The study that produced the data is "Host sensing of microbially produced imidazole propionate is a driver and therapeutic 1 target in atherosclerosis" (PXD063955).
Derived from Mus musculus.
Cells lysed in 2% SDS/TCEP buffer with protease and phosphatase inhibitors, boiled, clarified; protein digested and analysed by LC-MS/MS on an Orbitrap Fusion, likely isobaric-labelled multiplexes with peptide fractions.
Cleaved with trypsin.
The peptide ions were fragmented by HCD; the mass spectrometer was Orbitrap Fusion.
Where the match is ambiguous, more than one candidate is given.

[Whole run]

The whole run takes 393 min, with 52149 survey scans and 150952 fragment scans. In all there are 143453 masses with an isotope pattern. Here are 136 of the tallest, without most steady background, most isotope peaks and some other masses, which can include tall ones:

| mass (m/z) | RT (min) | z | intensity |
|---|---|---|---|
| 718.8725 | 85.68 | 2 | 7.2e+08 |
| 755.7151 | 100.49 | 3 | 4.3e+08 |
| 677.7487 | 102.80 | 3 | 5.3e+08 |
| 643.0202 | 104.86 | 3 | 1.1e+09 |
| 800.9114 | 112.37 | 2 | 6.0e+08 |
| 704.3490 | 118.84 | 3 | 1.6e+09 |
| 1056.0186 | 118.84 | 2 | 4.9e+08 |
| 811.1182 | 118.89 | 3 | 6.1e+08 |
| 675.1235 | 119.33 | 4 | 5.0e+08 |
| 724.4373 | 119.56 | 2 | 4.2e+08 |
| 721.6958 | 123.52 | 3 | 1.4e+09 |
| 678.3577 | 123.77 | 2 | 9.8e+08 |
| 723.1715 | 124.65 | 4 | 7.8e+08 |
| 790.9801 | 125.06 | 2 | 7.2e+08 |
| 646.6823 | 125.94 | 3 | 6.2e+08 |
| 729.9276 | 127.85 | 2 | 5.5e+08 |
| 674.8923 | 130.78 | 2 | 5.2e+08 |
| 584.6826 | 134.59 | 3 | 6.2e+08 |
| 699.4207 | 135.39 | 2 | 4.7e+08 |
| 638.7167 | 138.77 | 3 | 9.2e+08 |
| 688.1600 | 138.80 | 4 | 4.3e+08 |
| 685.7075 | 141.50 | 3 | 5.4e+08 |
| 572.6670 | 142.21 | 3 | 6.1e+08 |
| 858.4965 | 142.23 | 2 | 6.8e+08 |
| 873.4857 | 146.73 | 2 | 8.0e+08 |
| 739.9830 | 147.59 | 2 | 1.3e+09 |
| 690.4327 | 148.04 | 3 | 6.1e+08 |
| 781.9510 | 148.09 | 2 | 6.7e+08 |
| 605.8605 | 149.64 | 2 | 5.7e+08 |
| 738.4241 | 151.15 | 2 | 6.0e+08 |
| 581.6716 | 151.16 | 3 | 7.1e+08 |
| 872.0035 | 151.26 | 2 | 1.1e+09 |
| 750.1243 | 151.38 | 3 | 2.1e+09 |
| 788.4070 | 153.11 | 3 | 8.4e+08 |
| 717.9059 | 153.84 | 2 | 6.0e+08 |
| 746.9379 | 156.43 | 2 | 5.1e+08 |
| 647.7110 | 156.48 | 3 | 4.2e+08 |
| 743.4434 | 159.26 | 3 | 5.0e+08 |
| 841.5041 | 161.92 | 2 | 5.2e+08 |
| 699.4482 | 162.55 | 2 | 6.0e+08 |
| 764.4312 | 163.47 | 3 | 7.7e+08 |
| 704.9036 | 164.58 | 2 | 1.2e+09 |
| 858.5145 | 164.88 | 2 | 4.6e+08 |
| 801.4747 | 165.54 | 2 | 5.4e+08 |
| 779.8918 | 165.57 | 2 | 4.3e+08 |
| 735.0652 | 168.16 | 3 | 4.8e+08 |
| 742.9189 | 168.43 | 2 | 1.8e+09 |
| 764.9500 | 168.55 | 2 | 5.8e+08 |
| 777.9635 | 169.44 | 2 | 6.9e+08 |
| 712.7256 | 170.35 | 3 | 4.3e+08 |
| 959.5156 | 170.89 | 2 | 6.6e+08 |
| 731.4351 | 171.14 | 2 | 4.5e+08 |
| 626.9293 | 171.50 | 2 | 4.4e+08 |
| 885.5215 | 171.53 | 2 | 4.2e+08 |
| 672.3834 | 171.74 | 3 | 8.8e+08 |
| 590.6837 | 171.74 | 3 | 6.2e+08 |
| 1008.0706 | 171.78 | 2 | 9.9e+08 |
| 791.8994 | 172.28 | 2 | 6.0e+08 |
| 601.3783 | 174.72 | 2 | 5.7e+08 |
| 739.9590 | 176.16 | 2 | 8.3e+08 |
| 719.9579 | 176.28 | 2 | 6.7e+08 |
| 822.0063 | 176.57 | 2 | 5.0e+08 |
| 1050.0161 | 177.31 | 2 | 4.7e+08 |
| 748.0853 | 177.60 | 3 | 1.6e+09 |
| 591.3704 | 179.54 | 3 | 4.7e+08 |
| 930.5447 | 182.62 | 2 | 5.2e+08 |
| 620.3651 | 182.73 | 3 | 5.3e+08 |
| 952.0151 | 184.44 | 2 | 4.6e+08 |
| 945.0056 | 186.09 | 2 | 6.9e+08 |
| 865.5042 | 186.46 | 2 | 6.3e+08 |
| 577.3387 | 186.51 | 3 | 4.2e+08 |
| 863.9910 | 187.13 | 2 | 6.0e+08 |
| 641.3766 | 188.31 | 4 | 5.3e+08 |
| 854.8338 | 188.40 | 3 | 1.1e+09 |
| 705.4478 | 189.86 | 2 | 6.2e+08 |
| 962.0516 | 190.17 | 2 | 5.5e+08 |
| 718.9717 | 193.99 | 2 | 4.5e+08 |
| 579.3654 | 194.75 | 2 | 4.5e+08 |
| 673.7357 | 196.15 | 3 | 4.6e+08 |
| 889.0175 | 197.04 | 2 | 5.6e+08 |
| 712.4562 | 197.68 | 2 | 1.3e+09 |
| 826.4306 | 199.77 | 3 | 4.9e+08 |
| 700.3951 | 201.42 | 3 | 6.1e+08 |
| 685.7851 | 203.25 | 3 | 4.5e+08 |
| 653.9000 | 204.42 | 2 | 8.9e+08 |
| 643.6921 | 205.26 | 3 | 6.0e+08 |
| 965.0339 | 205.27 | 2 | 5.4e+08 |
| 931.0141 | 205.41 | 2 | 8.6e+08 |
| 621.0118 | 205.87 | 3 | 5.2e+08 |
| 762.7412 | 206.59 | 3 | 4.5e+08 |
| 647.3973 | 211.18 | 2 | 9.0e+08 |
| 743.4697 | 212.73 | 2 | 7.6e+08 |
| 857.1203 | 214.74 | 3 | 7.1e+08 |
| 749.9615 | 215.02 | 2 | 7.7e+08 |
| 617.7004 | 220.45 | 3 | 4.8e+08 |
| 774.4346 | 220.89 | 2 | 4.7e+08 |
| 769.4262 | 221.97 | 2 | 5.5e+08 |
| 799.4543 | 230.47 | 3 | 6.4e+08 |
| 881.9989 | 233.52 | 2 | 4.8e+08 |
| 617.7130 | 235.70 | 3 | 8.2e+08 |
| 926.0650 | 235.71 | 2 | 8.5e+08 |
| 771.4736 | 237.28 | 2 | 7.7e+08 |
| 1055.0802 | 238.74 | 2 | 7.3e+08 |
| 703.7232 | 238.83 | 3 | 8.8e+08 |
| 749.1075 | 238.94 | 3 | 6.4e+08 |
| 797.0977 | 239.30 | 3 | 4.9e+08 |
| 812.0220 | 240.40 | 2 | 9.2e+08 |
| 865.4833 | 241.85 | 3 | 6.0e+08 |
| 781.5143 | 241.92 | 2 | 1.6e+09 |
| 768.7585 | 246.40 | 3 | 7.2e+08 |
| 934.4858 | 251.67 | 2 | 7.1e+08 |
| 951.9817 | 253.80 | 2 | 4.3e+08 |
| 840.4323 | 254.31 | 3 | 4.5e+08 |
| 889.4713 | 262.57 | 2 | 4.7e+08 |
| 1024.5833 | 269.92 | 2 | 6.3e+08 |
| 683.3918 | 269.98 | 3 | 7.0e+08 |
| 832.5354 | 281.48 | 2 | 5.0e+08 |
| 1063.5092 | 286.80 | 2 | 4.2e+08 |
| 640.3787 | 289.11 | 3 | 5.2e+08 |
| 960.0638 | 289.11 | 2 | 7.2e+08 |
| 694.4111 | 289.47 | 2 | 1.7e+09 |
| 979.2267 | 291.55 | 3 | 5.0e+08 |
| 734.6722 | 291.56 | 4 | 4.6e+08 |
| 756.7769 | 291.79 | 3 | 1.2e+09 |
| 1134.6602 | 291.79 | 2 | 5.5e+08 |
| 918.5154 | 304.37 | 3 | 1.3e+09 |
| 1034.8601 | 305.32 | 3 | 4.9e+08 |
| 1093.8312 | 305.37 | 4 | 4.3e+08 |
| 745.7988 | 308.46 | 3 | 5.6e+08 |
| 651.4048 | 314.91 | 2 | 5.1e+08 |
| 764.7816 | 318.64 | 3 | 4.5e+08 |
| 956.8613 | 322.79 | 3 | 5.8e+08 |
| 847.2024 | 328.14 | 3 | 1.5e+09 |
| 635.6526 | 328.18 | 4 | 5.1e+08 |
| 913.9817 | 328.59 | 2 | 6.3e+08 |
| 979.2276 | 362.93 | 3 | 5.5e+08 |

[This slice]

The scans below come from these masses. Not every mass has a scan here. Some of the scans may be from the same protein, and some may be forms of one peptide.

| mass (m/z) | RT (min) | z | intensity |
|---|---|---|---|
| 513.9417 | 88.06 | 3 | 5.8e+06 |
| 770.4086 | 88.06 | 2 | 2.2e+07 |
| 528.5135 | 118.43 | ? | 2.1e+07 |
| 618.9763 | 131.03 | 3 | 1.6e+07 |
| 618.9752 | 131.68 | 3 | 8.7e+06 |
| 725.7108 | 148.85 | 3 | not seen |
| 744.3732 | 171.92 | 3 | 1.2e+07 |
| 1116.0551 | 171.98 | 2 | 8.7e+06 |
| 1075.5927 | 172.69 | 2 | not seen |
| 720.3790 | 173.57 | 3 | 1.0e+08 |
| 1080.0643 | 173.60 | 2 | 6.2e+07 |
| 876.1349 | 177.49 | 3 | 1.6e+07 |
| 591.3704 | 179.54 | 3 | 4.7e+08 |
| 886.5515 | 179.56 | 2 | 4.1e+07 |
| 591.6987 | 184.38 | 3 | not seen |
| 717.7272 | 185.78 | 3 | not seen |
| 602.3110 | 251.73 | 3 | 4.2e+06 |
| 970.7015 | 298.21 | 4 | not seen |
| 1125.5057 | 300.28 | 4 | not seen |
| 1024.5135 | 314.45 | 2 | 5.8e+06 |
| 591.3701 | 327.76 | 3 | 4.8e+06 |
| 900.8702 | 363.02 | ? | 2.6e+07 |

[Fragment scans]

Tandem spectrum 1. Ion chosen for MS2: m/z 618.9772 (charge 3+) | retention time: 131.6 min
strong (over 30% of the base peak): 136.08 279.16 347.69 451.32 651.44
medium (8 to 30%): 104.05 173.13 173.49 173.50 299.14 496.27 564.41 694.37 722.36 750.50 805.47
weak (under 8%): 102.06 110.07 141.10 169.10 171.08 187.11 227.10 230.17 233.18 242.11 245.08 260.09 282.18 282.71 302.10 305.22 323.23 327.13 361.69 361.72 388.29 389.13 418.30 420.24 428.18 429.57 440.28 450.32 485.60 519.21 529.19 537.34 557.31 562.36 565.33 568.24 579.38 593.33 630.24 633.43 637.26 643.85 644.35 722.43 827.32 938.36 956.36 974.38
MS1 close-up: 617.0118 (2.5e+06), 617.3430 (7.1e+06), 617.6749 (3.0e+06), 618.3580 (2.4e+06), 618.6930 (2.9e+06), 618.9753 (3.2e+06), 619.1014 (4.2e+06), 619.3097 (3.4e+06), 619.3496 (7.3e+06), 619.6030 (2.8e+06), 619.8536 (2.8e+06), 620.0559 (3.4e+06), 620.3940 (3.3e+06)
Possible sequences:
* YYTSASGDEMVSLK[TMTpro] 99%
Protein: Heat shock protein HSP 90-alpha (Hsp90aa1, P07901)
Assignments:
| m/z | ion |
|---|---|
| 451.32 | y1 +K[TMTpro] |
| 564.41 | y2 +L |
| 282.71 | y2^2 |
| 651.44 | y3 +S |
| 750.50 | y4 +V |
| 327.13 | b2 +YY |
| 428.18 | b3 +T |
| 974.38 | b9 |
| 633.43 | y3-H2O |
| 568.24 | b5-H2O |
| 827.32 | b8-H2O |
| 956.36 | b9-H2O |
| 299.14 | a2 |
| 169.10 | internal VS-H2O |
| 187.11 | internal VS |
| 245.08 | internal DE |
| 260.09 | internal SGD |
| 302.10 | internal GDE |
| 389.13 | internal SGDE |
| 102.06 | Imm-E |
| 104.05 | Imm-M |
| 136.08 | Imm-Y |
| 305.22 | cleaved tag |

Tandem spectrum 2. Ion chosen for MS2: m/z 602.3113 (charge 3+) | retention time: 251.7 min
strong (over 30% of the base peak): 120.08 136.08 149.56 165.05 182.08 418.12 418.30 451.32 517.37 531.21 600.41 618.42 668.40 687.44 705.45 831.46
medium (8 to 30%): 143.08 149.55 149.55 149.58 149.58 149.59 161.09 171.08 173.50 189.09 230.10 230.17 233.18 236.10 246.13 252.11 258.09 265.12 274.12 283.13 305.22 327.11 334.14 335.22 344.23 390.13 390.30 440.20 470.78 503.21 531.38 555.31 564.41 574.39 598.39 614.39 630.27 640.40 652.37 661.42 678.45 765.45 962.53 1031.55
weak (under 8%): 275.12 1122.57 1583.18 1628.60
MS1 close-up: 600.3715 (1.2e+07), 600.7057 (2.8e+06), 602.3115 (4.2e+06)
Possible sequences:
* [TMTpro]-LVTSPC[Carbamidomethyl]C[Carbamidomethyl]IVTSTY 99%
Protein: Heat shock protein HSP 90-alpha (Hsp90aa1, P07901)
Assignments:
| m/z | ion |
|---|---|
| 182.08 | y1 +Y |
| 283.13 | y2 +T |
| 418.30 | b1 +[TMTpro]-L |
| 517.37 | b2 +V |
| 618.42 | b3 +T |
| 705.45 | b4 +S |
| 962.53 | b6 +PC[Carbamidomethyl] |
| 1122.57 | b7 +C[Carbamidomethyl] |
| 265.12 | y2-H2O |
| 600.41 | b3-H2O |
| 687.44 | b4-H2O |
| 390.30 | a1 |
| 418.12 | internal PC[Carbamidomethyl]C[Carbamidomethyl] |
| 531.21 | internal PC[Carbamidomethyl]C[Carbamidomethyl]I |
| 630.27 | internal PC[Carbamidomethyl]C[Carbamidomethyl]IV |
| 136.08 | Imm-Y |
| 305.22 | cleaved tag |

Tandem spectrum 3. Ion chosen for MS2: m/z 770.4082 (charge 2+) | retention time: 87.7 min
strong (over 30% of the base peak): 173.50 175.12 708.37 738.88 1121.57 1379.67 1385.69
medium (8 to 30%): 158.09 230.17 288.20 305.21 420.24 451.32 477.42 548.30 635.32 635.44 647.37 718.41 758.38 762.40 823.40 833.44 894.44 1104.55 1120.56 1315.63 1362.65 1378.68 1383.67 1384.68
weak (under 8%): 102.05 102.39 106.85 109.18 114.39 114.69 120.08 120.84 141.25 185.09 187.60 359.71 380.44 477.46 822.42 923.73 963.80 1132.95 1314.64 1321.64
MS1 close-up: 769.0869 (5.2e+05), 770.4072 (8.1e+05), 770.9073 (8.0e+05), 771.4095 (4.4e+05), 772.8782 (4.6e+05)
Possible sequences:
* [TMTpro]-DQVANSAFVER 99%
Protein: Heat shock protein HSP 90-alpha (Hsp90aa1, P07901)
Assignments:
| m/z | ion |
|---|---|
| 175.12 | y1 +R |
| 708.37 | y6 |
| 822.42 | y7 +N |
| 420.24 | b1 +[TMTpro]-D |
| 548.30 | b2 +Q |
| 647.37 | b3 +V |
| 718.41 | b4 +A |
| 158.09 | y1-NH3 |
| 102.05 | Imm-E |
| 120.08 | Imm-F |
| 305.21 | cleaved tag |

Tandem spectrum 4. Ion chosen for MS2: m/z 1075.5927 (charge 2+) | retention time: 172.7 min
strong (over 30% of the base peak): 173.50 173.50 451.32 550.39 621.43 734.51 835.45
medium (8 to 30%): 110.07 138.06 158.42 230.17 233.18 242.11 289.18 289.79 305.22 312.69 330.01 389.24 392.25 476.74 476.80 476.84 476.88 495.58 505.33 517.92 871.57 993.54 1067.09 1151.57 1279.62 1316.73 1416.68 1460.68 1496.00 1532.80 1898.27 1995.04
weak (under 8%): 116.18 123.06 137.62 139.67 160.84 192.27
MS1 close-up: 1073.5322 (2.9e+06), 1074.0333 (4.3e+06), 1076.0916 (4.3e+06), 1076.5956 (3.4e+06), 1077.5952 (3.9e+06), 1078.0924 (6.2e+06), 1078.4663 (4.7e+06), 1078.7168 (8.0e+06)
Possible sequences:
* [TMTpro]-SLTNDWEEHLAVK[TMTpro] 99%
Protein: Heat shock protein HSP 90-alpha (Hsp90aa1, P07901)
Assignments:
| m/z | ion |
|---|---|
| 451.32 | y1 +K[TMTpro] |
| 550.39 | y2 +V |
| 621.43 | y3 +A |
| 734.51 | y4 +L |
| 871.57 | y5 +H |
| 392.25 | b1 +[TMTpro]-S |
| 505.33 | b2 +L |
| 835.45 | b5 +TND |
| 1279.62 | b8 +WEE |
| 1416.68 | b9 +H |
| 1067.09 | p-NH3^2 |
| 110.07 | Imm-H |
| 305.22 | cleaved tag |

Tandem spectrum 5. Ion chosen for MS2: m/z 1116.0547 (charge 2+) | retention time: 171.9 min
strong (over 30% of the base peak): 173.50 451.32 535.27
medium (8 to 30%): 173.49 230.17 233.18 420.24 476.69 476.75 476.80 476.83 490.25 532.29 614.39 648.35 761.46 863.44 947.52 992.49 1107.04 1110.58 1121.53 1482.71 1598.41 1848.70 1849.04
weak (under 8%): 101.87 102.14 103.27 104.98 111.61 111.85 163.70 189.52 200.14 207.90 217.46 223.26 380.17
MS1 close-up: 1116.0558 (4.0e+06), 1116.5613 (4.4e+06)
Possible sequences:
* [TMTpro]-DDITNEEYGEFYK[TMTpro] 99%
Protein: Heat shock protein HSP 90-alpha (Hsp90aa1, P07901)
Assignments:
| m/z | ion |
|---|---|
| 451.32 | y1 +K[TMTpro] |
| 614.39 | y2 +Y |
| 761.46 | y3 +F |
| 947.52 | y5 +GE |
| 1110.58 | y6 +Y |
| 1482.71 | y9 +NEE |
| 420.24 | b1 +[TMTpro]-D |
| 535.27 | b2 +D |
| 648.35 | b3 +I |
| 863.44 | b5 +TN |
| 992.49 | b6 +E |
| 1121.53 | b7 +E |
| 1107.04 | p-H2O^2 |

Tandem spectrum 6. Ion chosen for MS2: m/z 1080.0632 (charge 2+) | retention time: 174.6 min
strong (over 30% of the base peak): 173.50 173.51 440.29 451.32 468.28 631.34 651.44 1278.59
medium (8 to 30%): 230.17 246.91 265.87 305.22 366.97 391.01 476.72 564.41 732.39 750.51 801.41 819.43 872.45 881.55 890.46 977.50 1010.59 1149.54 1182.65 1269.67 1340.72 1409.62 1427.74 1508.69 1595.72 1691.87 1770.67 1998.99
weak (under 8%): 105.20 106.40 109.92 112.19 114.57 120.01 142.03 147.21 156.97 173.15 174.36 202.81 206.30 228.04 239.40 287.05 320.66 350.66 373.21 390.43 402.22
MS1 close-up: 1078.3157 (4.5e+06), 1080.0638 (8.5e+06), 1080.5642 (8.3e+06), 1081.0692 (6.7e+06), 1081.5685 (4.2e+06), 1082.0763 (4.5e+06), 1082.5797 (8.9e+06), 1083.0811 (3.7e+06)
Compared with scan 1, this peptide measures about 304.20 Da heavier. Recurring here: scan 1's y1, y2, y3 and y4. Shifted by that mass: scan 1's b2 to 631.34, b3 to 732.39, b9 to 1278.59.
Possible sequences:
* [TMTpro]-YYTSASGDEMVSLK[TMTpro] 99%
Protein: Heat shock protein HSP 90-alpha (Hsp90aa1, P07901)
Assignments:
| m/z | ion |
|---|---|
| 451.32 | y1 +K[TMTpro] |
| 564.41 | y2 +L |
| 651.44 | y3 +S |
| 750.51 | y4 +V |
| 881.55 | y5 +M |
| 1010.59 | y6 +E |
| 1182.65 | y8 +GD |
| 1269.67 | y9 +S |
| 1340.72 | y10 +A |
| 1427.74 | y11 +S |
| 1691.87 | y13 +YT |
| 468.28 | b1 +[TMTpro]-Y |
| 631.34 | b2 +Y |
| 732.39 | b3 +T |
| 819.43 | b4 +S |
| 890.46 | b5 +A |
| 977.50 | b6 +S |
| 1149.54 | b8 +GD |
| 1278.59 | b9 +E |
| 1409.62 | b10 +M |
| 1508.69 | b11 +V |
| 1595.72 | b12 +S |
| 801.41 | b4-H2O |
| 872.45 | b5-H2O |
| 440.29 | a1 |
| 305.22 | cleaved tag |

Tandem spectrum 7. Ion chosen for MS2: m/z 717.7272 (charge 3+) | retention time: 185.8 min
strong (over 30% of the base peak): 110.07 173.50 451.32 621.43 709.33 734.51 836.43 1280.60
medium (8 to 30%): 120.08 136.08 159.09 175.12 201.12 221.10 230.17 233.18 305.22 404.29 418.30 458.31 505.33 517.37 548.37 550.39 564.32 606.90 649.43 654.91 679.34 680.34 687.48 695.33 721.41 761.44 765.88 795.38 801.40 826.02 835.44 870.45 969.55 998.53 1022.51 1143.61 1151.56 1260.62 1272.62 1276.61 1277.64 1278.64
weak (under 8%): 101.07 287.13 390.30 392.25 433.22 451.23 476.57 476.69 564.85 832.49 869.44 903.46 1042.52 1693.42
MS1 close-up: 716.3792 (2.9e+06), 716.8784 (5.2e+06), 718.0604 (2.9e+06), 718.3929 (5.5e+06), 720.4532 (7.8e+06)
Against scan 4, the neutral mass is about 0.99 Da heavier. The peaks in common include scan 4's b1, b2, y1, y2, y3 and y4. Shifted by that mass: scan 4's b5 to 836.43, b8 to 1280.60.
Possible sequences:
* [TMTpro]-SLTN[Deamidated]DWEEHLAVK[TMTpro] 98%
Protein: Heat shock protein HSP 90-alpha (Hsp90aa1, P07901)
Assignments:
| m/z | ion |
|---|---|
| 451.32 | y1 +K[TMTpro] |
| 550.39 | y2 +V |
| 621.43 | y3 +A |
| 734.51 | y4 +L |
| 392.25 | b1 +[TMTpro]-S |
| 505.33 | b2 +L |
| 721.41 | b4 +TN[Deamidated] |
| 836.43 | b5 +D |
| 1022.51 | b6 +W |
| 1151.56 | b7 +E |
| 1280.60 | b8 +E |
| 709.33 | b9^2 +H |
| 765.88 | b10^2 +L |
| 801.40 | b11^2 +A |
| 451.23 | internal EHLA |
| 110.07 | Imm-H |
| 159.09 | Imm-W |
| 305.22 | cleaved tag |

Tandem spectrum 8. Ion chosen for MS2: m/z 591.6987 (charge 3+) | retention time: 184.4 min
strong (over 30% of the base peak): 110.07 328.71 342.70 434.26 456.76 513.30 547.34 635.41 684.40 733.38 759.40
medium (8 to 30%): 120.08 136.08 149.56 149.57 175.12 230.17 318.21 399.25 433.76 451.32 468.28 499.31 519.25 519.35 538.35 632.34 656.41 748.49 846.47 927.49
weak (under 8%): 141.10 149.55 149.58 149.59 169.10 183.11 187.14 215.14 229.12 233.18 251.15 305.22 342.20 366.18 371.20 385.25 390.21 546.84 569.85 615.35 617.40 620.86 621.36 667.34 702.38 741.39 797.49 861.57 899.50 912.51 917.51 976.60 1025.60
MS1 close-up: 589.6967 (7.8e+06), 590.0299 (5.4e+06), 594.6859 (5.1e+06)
Possible sequences:
* [TMTpro]-ELHIN[Deamidated]LIPSK[TMTpro] 99%
Protein: Heat shock protein HSP 90-alpha (Hsp90aa1, P07901)
Assignments:
| m/z | ion |
|---|---|
| 451.32 | y1 +K[TMTpro] |
| 538.35 | y2 +S |
| 635.41 | y3 +P |
| 318.21 | y3^2 |
| 748.49 | y4 +I |
| 861.57 | y5 +L |
| 976.60 | y6 +N[Deamidated] |
| 434.26 | b1 +[TMTpro]-E |
| 547.34 | b2 +L |
| 684.40 | b3 +H |
| 342.70 | b3^2 |
| 797.49 | b4 +I |
| 399.25 | b4^2 |
| 912.51 | b5 +N[Deamidated] |
| 456.76 | b5^2 |
| 1025.60 | b6 +L |
| 513.30 | b6^2 |
| 569.85 | b7^2 +I |
| 617.40 | y3-H2O |
| 519.35 | a2 |
| 656.41 | a3 |
| 229.12 | internal IN[Deamidated] |
| 251.15 | internal LH |
| 342.20 | internal IN[Deamidated]L |
| 366.18 | internal HIN[Deamidated] |
| 110.07 | Imm-H |
| 305.22 | cleaved tag |

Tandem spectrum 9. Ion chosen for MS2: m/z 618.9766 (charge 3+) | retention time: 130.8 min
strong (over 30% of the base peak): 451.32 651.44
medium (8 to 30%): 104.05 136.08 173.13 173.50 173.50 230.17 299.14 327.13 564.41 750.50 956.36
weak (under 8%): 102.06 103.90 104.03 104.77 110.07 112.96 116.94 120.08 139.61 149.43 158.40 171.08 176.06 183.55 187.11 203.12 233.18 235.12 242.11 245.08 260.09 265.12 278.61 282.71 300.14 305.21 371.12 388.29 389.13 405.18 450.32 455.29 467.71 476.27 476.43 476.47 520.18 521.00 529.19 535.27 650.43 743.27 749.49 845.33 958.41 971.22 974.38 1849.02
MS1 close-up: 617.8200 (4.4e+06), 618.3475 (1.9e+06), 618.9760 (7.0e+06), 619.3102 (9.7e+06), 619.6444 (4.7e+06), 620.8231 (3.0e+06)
The same precursor as scan 1. The peaks in common include scan 1's b2, b9, y1, y2, y2^2, y3 and y4.
Possible sequences:
* YYTSASGDEMVSLK[TMTpro] 99%
Protein: Heat shock protein HSP 90-alpha (Hsp90aa1, P07901)
Assignments:
| m/z | ion |
|---|---|
| 451.32 | y1 +K[TMTpro] |
| 564.41 | y2 +L |
| 282.71 | y2^2 |
| 651.44 | y3 +S |
| 750.50 | y4 +V |
| 327.13 | b2 +YY |
| 845.33 | b8 |
| 974.38 | b9 +E |
| 956.36 | b9-H2O |
| 299.14 | a2 |
| 187.11 | internal VS |
| 245.08 | internal DE |
| 260.09 | internal SGD |
| 265.12 | internal YT |
| 389.13 | internal SGDE |
| 102.06 | Imm-E |
| 104.05 | Imm-M |
| 136.08 | Imm-Y |
| 305.21 | cleaved tag |

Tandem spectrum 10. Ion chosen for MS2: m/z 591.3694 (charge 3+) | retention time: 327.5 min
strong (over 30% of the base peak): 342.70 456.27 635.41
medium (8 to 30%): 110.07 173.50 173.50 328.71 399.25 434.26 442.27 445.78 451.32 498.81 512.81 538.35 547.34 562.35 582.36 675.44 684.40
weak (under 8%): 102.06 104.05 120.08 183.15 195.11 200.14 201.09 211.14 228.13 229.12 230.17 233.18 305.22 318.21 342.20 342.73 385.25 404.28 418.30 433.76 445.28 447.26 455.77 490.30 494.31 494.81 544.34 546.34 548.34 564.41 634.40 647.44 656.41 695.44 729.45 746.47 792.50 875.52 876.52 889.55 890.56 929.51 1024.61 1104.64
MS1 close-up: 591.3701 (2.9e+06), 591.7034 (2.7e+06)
Relative to scan 8, the neutral mass is about 0.99 Da lighter. Shared peaks include that scan's b2, b3, b3^2, b4^2, y1, y2, y3 and y3^2. Shifted by that mass, divided by the ion's charge: scan 8's b5^2 to 456.27, b6 to 1024.61, b6^2 to 512.81.
Possible sequences:
* [TMTpro]-ELHINLIPSK[TMTpro] 99%
Protein: Heat shock protein HSP 90-alpha (Hsp90aa1, P07901)
Assignments:
| m/z | ion |
|---|---|
| 451.32 | y1 +K[TMTpro] |
| 538.35 | y2 +S |
| 635.41 | y3 +P |
| 318.21 | y3^2 |
| 434.26 | b1 +[TMTpro]-E |
| 547.34 | b2 +L |
| 684.40 | b3 +H |
| 342.70 | b3^2 |
| 399.25 | b4^2 +I |
| 456.27 | b5^2 +N |
| 1024.61 | b6 +L |
| 512.81 | b6^2 |
| 447.26 | b5-H2O^2 |
| 656.41 | a3 |
| 183.15 | internal IP-CO |
| 200.14 | internal IN-CO |
| 211.14 | internal IP |
| 228.13 | internal IN |
| 102.06 | Imm-E |
| 110.07 | Imm-H |
| 305.22 | cleaved tag |
Apparently also in the isolation window: [TMTpro]-LGSIAEIDLGVPPPIMK[TMTpro] (4+, m/z 590.35): b3 562.35, y2 582.36, b4 675.44, y3 695.44, b5 746.47, y4 792.50, b6 875.52, y5 889.55

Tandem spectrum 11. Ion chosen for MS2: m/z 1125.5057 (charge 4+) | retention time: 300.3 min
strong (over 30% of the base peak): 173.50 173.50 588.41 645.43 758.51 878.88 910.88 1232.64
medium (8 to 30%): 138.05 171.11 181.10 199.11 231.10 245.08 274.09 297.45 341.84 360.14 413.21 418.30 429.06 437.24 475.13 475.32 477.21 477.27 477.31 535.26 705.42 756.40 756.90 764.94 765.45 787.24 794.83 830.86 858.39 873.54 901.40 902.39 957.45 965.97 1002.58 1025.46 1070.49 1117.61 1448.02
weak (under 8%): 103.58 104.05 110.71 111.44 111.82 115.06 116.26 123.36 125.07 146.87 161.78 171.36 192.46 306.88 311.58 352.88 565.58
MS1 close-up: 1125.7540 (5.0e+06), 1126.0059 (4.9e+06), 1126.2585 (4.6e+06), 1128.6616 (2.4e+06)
Possible sequences:
* [TMTpro]-LGLGIDEDDPTVDDTSAAVTEEMPPLEGDDDTSRM[Oxidation]EEVD 85%
Protein: Heat shock protein HSP 90-alpha (Hsp90aa1, P07901)
Assignments:
| m/z | ion |
|---|---|
| 910.88 | y16^2 |
| 418.30 | b1 +[TMTpro]-L |
| 475.32 | b2 +G |
| 588.41 | b3 +L |
| 645.43 | b4 +G |
| 758.51 | b5 +I |
| 873.54 | b6 +D |
| 1002.58 | b7 +E |
| 1117.61 | b8 +D |
| 1232.64 | b9 +D |
| 878.88 | y16-CH4SO^2 |
| 360.14 | internal TEE |
| 413.21 | internal DPTV |
| 437.24 | internal PPLE |
| 475.13 | internal DEDD |
| 104.05 | Imm-M |

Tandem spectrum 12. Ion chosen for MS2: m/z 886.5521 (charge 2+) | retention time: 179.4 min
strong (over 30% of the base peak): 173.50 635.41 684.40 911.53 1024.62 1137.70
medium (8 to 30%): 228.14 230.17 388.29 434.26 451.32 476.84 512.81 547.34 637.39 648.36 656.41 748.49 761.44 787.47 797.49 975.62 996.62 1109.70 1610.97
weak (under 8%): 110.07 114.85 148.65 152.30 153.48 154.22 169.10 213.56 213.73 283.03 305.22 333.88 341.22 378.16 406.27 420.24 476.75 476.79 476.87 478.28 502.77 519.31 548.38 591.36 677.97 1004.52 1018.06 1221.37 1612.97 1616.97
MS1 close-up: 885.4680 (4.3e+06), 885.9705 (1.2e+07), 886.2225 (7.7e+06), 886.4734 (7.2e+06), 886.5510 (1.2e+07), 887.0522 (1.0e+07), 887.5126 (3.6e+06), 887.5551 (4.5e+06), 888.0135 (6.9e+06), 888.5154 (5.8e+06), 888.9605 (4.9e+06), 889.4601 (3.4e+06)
The same neutral mass as scan 10, at another charge, but 148 min earlier. The peaks in common include that scan's b1, b2, b3, b6, b6^2, y1 and y3.
Possible sequences:
* [TMTpro]-ELHINLIPSK[TMTpro] 99%
Protein: Heat shock protein HSP 90-alpha (Hsp90aa1, P07901)
Assignments:
| m/z | ion |
|---|---|
| 451.32 | y1 +K[TMTpro] |
| 635.41 | y3 +PS |
| 748.49 | y4 +I |
| 975.62 | y6 +NL |
| 434.26 | b1 +[TMTpro]-E |
| 547.34 | b2 +L |
| 684.40 | b3 +H |
| 797.49 | b4 +I |
| 911.53 | b5 +N |
| 1024.62 | b6 +L |
| 512.81 | b6^2 |
| 1137.70 | b7 +I |
| 406.27 | a1 |
| 656.41 | a3 |
| 996.62 | a6 |
| 1109.70 | a7 |
| 228.14 | internal IN |
| 341.22 | internal INL |
| 478.28 | internal LHIN |
| 110.07 | Imm-H |
| 305.22 | cleaved tag |
Apparently also in the isolation window: [TMTpro]-DVELNELEPEK[TMTpro]QPMNAADGAAAGEK[TMTpro] (4+, m/z 885.47): b2 519.31, y3 637.39, b3 648.36, b4 761.44, b6 1004.52

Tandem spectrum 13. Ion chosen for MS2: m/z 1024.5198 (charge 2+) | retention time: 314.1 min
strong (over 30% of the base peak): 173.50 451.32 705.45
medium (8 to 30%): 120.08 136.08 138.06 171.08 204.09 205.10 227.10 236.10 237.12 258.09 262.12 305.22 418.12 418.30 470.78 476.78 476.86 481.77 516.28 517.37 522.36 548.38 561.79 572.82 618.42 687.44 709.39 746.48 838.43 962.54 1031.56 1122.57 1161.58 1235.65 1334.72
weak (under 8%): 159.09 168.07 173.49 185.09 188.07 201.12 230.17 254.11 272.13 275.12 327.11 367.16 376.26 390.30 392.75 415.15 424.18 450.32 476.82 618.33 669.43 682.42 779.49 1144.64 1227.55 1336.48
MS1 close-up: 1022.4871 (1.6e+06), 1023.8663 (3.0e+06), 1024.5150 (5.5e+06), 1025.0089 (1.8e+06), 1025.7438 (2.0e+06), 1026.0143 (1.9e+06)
Compared with scan 2, this peptide measures about 243.11 Da heavier. Recurring here: scan 2's b1, b2, b3, b4, b6 and b7.
Possible sequences:
* [TMTpro]-LVTSPC[Carbamidomethyl]C[Carbamidomethyl]IVTSTYGW 90%
Protein: Heat shock protein HSP 90-alpha (Hsp90aa1, P07901)
Assignments:
| m/z | ion |
|---|---|
| 205.10 | y1 +W |
| 262.12 | y2 +G |
| 418.30 | b1 +[TMTpro]-L |
| 517.37 | b2 +V |
| 618.42 | b3 +T |
| 705.45 | b4 +S |
| 962.54 | b6 +PC[Carbamidomethyl] |
| 1122.57 | b7 +C[Carbamidomethyl] |
| 1235.65 | b8 +I |
| 1334.72 | b9 +V |
| 687.44 | b4-H2O |
| 390.30 | a1 |
| 418.12 | internal PC[Carbamidomethyl]C[Carbamidomethyl] |
| 136.08 | Imm-Y |
| 159.09 | Imm-W |
| 305.22 | cleaved tag |

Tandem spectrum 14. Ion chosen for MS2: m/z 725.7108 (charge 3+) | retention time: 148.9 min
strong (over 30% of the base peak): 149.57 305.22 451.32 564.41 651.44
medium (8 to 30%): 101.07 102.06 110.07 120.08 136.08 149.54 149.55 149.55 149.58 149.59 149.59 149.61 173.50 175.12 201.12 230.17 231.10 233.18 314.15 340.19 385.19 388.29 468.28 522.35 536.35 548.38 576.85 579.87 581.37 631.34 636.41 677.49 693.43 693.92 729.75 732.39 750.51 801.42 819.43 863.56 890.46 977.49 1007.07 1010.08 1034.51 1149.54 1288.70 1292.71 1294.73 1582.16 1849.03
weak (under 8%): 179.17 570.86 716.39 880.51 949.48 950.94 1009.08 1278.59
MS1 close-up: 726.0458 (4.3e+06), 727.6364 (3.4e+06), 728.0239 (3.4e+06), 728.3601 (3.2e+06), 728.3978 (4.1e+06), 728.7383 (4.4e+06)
Compared with scan 6, this peptide measures about 16.00 Da heavier. Shared peaks include that scan's b5, b6, b8, b9, y1, y2, y3 and y4.
Possible sequences:
* [TMTpro]-YYTSASGDEM[Oxidation]VSLK[TMTpro] 99%
Protein: Heat shock protein HSP 90-alpha (Hsp90aa1, P07901)
Assignments:
| m/z | ion |
|---|---|
| 451.32 | y1 +K[TMTpro] |
| 564.41 | y2 +L |
| 651.44 | y3 +S |
| 750.51 | y4 +V |
| 468.28 | b1 +[TMTpro]-Y |
| 631.34 | b2 +Y |
| 732.39 | b3 +T |
| 819.43 | b4 +S |
| 890.46 | b5 +A |
| 977.49 | b6 +S |
| 1034.51 | b7 +G |
| 1149.54 | b8 +D |
| 1278.59 | b9 +E |
| 880.51 | y5-NH3 |
| 1292.71 | y10-CH4SO |
| 801.42 | b4-H2O |
| 102.06 | Imm-E |
| 136.08 | Imm-Y |
| 305.22 | cleaved tag |

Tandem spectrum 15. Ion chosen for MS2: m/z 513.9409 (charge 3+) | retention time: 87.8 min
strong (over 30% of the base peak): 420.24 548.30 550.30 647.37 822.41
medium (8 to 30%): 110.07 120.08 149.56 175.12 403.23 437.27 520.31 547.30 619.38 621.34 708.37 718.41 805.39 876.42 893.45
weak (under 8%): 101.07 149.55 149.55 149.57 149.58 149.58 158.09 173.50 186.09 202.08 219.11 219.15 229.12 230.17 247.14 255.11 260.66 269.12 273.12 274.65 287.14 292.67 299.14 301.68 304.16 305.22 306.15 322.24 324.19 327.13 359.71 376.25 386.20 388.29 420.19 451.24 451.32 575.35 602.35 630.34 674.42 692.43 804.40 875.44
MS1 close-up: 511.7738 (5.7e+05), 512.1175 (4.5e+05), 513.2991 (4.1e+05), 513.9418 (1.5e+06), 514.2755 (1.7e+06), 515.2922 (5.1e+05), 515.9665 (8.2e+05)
The same neutral mass as scan 3, at another charge and at about the same time. Recurring here: scan 3's b1, b2, b3, b4, y1, y6 and y7.
Possible sequences:
* [TMTpro]-DQVANSAFVER 99%
Protein: Heat shock protein HSP 90-alpha (Hsp90aa1, P07901)
Assignments:
| m/z | ion |
|---|---|
| 175.12 | y1 +R |
| 304.16 | y2 +E |
| 403.23 | y3 +V |
| 550.30 | y4 +F |
| 621.34 | y5 +A |
| 708.37 | y6 +S |
| 822.41 | y7 +N |
| 893.45 | y8 +A |
| 420.24 | b1 +[TMTpro]-D |
| 548.30 | b2 +Q |
| 647.37 | b3 +V |
| 718.41 | b4 +A |
| 158.09 | y1-NH3 |
| 287.14 | y2-NH3 |
| 386.20 | y3-NH3 |
| 804.40 | y7-H2O |
| 805.39 | y7-NH3 |
| 875.44 | y8-H2O |
| 876.42 | y8-NH3 |
| 630.34 | b3-NH3 |
| 520.31 | a2 |
| 619.38 | a3 |
| 186.09 | internal AN |
| 202.08 | internal NS |
| 219.11 | internal AF |
| 219.15 | internal FV-CO |
| 229.12 | internal VE |
| 247.14 | internal FV |
| 255.11 | internal ANS-H2O |
| 273.12 | internal ANS |
| 306.15 | internal SAF |
| 420.19 | internal NSAF |
| 101.07 | Imm-Q |
| 120.08 | Imm-F |
| 305.22 | cleaved tag |

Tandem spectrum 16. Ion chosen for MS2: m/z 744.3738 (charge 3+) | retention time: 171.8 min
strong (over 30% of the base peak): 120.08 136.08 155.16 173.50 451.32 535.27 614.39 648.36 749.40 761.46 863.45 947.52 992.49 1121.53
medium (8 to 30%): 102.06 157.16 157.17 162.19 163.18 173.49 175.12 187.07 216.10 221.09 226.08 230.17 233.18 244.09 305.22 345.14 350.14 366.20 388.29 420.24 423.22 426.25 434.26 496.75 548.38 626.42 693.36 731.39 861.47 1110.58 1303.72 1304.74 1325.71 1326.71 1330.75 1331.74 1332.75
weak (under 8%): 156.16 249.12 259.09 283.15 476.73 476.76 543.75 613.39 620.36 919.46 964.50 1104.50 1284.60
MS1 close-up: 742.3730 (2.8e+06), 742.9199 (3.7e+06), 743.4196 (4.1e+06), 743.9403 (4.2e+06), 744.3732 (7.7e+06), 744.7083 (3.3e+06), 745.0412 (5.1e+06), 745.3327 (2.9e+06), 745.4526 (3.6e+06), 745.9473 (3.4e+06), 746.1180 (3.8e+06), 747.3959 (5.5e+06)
Same neutral mass as scan 5, in a different charge state and at about the same time. Shared peaks include scan 5's b5, b6, b7, y1, y2, y3, y5 and y6.
Possible sequences:
* [TMTpro]-DDITNEEYGEFYK[TMTpro] 99%
Protein: Heat shock protein HSP 90-alpha (Hsp90aa1, P07901)
Assignments:
| m/z | ion |
|---|---|
| 451.32 | y1 +K[TMTpro] |
| 614.39 | y2 +Y |
| 761.46 | y3 +F |
| 947.52 | y5 +GE |
| 1110.58 | y6 +Y |
| 420.24 | b1 +[TMTpro]-D |
| 535.27 | b2 +D |
| 648.36 | b3 +I |
| 749.40 | b4 +T |
| 863.45 | b5 +N |
| 992.49 | b6 +E |
| 1121.53 | b7 +E |
| 1284.60 | b8 +Y |
| 731.39 | b4-H2O |
| 1104.50 | b7-NH3 |
| 620.36 | a3 |
| 964.50 | a6 |
| 187.07 | internal GE |
| 216.10 | internal TN |
| 221.09 | internal YG |
| 226.08 | internal NE-H2O |
| 244.09 | internal NE |
| 259.09 | internal EE |
| 345.14 | internal TNE |
| 350.14 | internal EYG |
| 102.06 | Imm-E |
| 120.08 | Imm-F |
| 136.08 | Imm-Y |
| 305.22 | cleaved tag |

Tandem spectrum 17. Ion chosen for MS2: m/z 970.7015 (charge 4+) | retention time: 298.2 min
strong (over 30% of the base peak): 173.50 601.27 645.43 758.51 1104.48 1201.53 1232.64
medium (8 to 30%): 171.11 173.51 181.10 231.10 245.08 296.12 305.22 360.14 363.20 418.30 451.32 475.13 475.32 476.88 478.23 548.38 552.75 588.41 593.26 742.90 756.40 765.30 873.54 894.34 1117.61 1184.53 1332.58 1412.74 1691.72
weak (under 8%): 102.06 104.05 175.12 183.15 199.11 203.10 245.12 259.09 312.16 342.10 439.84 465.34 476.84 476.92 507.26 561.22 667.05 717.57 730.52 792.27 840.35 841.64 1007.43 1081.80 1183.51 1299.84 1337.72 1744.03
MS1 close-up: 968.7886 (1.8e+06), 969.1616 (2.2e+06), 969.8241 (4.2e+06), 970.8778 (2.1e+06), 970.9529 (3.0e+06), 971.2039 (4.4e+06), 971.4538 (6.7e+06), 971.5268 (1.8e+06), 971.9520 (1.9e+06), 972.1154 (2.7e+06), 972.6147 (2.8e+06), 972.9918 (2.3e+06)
Against scan 11, the neutral mass is about 619.22 Da lighter. Shared peaks include that scan's b1, b2, b3, b4, b5, b6, b8 and b9. Shifted by that mass, divided by the ion's charge: that scan's y16^2 to 601.27 (y11^2 here).
Possible sequences:
* [TMTpro]-LGLGIDEDDPTVDDTSAAVTEEMPPLEGDDDTSR 99%
Protein: Heat shock protein HSP 90-alpha (Hsp90aa1, P07901)
Assignments:
| m/z | ion |
|---|---|
| 175.12 | y1 +R |
| 363.20 | y3 +TS |
| 478.23 | y4 +D |
| 593.26 | y5 +D |
| 765.30 | y7 +GD |
| 894.34 | y8 +E |
| 1007.43 | y9 +L |
| 1104.48 | y10 +P |
| 552.75 | y10^2 |
| 1201.53 | y11 +P |
| 601.27 | y11^2 |
| 1332.58 | y12 +M |
| 1691.72 | y15 +TEE |
| 418.30 | b1 +[TMTpro]-L |
| 475.32 | b2 +G |
| 588.41 | b3 +L |
| 645.43 | b4 +G |
| 758.51 | b5 +I |
| 873.54 | b6 +D |
| 1117.61 | b8 +ED |
| 1232.64 | b9 +D |
| 245.12 | y2-NH3 |
| 1412.74 | b11-H2O |
| 730.52 | a5 |
| 171.11 | internal GL |
| 181.10 | internal PT-H2O |
| 199.11 | internal PT |
| 203.10 | internal TE-CO |
| 231.10 | internal TE |
| 245.08 | internal DE |
| 259.09 | internal EE |
| 360.14 | internal TEE |
| 475.13 | internal DEDD |
| 102.06 | Imm-E |
| 104.05 | Imm-M |
| 305.22 | cleaved tag |

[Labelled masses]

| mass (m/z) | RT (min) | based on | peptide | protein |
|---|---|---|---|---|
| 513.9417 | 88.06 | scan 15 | [TMTpro]-DQVANSAFVER | Hsp90aa1 |
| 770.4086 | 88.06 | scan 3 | [TMTpro]-DQVANSAFVER | Hsp90aa1 |
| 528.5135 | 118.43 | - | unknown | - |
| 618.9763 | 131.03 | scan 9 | YYTSASGDEMVSLK[TMTpro] | Hsp90aa1 |
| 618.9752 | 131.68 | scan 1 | YYTSASGDEMVSLK[TMTpro] | Hsp90aa1 |
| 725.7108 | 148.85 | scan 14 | [TMTpro]-YYTSASGDEM[Oxidation]VSLK[TMTpro] | Hsp90aa1 |
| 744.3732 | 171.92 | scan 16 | [TMTpro]-DDITNEEYGEFYK[TMTpro] | Hsp90aa1 |
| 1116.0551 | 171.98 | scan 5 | [TMTpro]-DDITNEEYGEFYK[TMTpro] | Hsp90aa1 |
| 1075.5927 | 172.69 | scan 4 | [TMTpro]-SLTNDWEEHLAVK[TMTpro] | Hsp90aa1 |
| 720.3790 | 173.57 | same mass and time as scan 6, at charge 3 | [TMTpro]-YYTSASGDEMVSLK[TMTpro] | Hsp90aa1 |
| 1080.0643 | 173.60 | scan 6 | [TMTpro]-YYTSASGDEMVSLK[TMTpro] | Hsp90aa1 |
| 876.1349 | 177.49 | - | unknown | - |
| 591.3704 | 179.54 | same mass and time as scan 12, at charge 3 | [TMTpro]-ELHINLIPSK[TMTpro] | Hsp90aa1 |
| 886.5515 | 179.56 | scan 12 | [TMTpro]-ELHINLIPSK[TMTpro] | Hsp90aa1 |
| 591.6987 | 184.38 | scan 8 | [TMTpro]-ELHIN[Deamidated]LIPSK[TMTpro] | Hsp90aa1 |
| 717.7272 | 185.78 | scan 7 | [TMTpro]-SLTN[Deamidated]DWEEHLAVK[TMTpro] | Hsp90aa1 |
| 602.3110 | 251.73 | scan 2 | [TMTpro]-LVTSPC[Carbamidomethyl]C[Carbamidomethyl]IVTSTY | Hsp90aa1 |
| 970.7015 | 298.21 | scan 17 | [TMTpro]-LGLGIDEDDPTVDDTSAAVTEEMPPLEGDDDTSR | Hsp90aa1 |
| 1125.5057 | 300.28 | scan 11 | [TMTpro]-LGLGIDEDDPTVDDTSAAVTEEMPPLEGDDDTSRM[Oxidation]EEVD | Hsp90aa1 |
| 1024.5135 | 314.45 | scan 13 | [TMTpro]-LVTSPC[Carbamidomethyl]C[Carbamidomethyl]IVTSTYGW | Hsp90aa1 |
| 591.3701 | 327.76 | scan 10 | [TMTpro]-ELHINLIPSK[TMTpro] | Hsp90aa1 |
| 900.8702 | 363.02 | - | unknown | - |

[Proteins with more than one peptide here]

- Scans 1, 2, 3, 4, 5, 6, 7, 8, 9, 10, 11, 12, 13, 14, 15, 16 and 17: 9 peptides of Heat shock protein HSP 90-alpha (Hsp90aa1, P07901). These scans cover residues 75-84, 303-328, 466-479, 501-511, 593-607 and 695-733 of its 733 residues.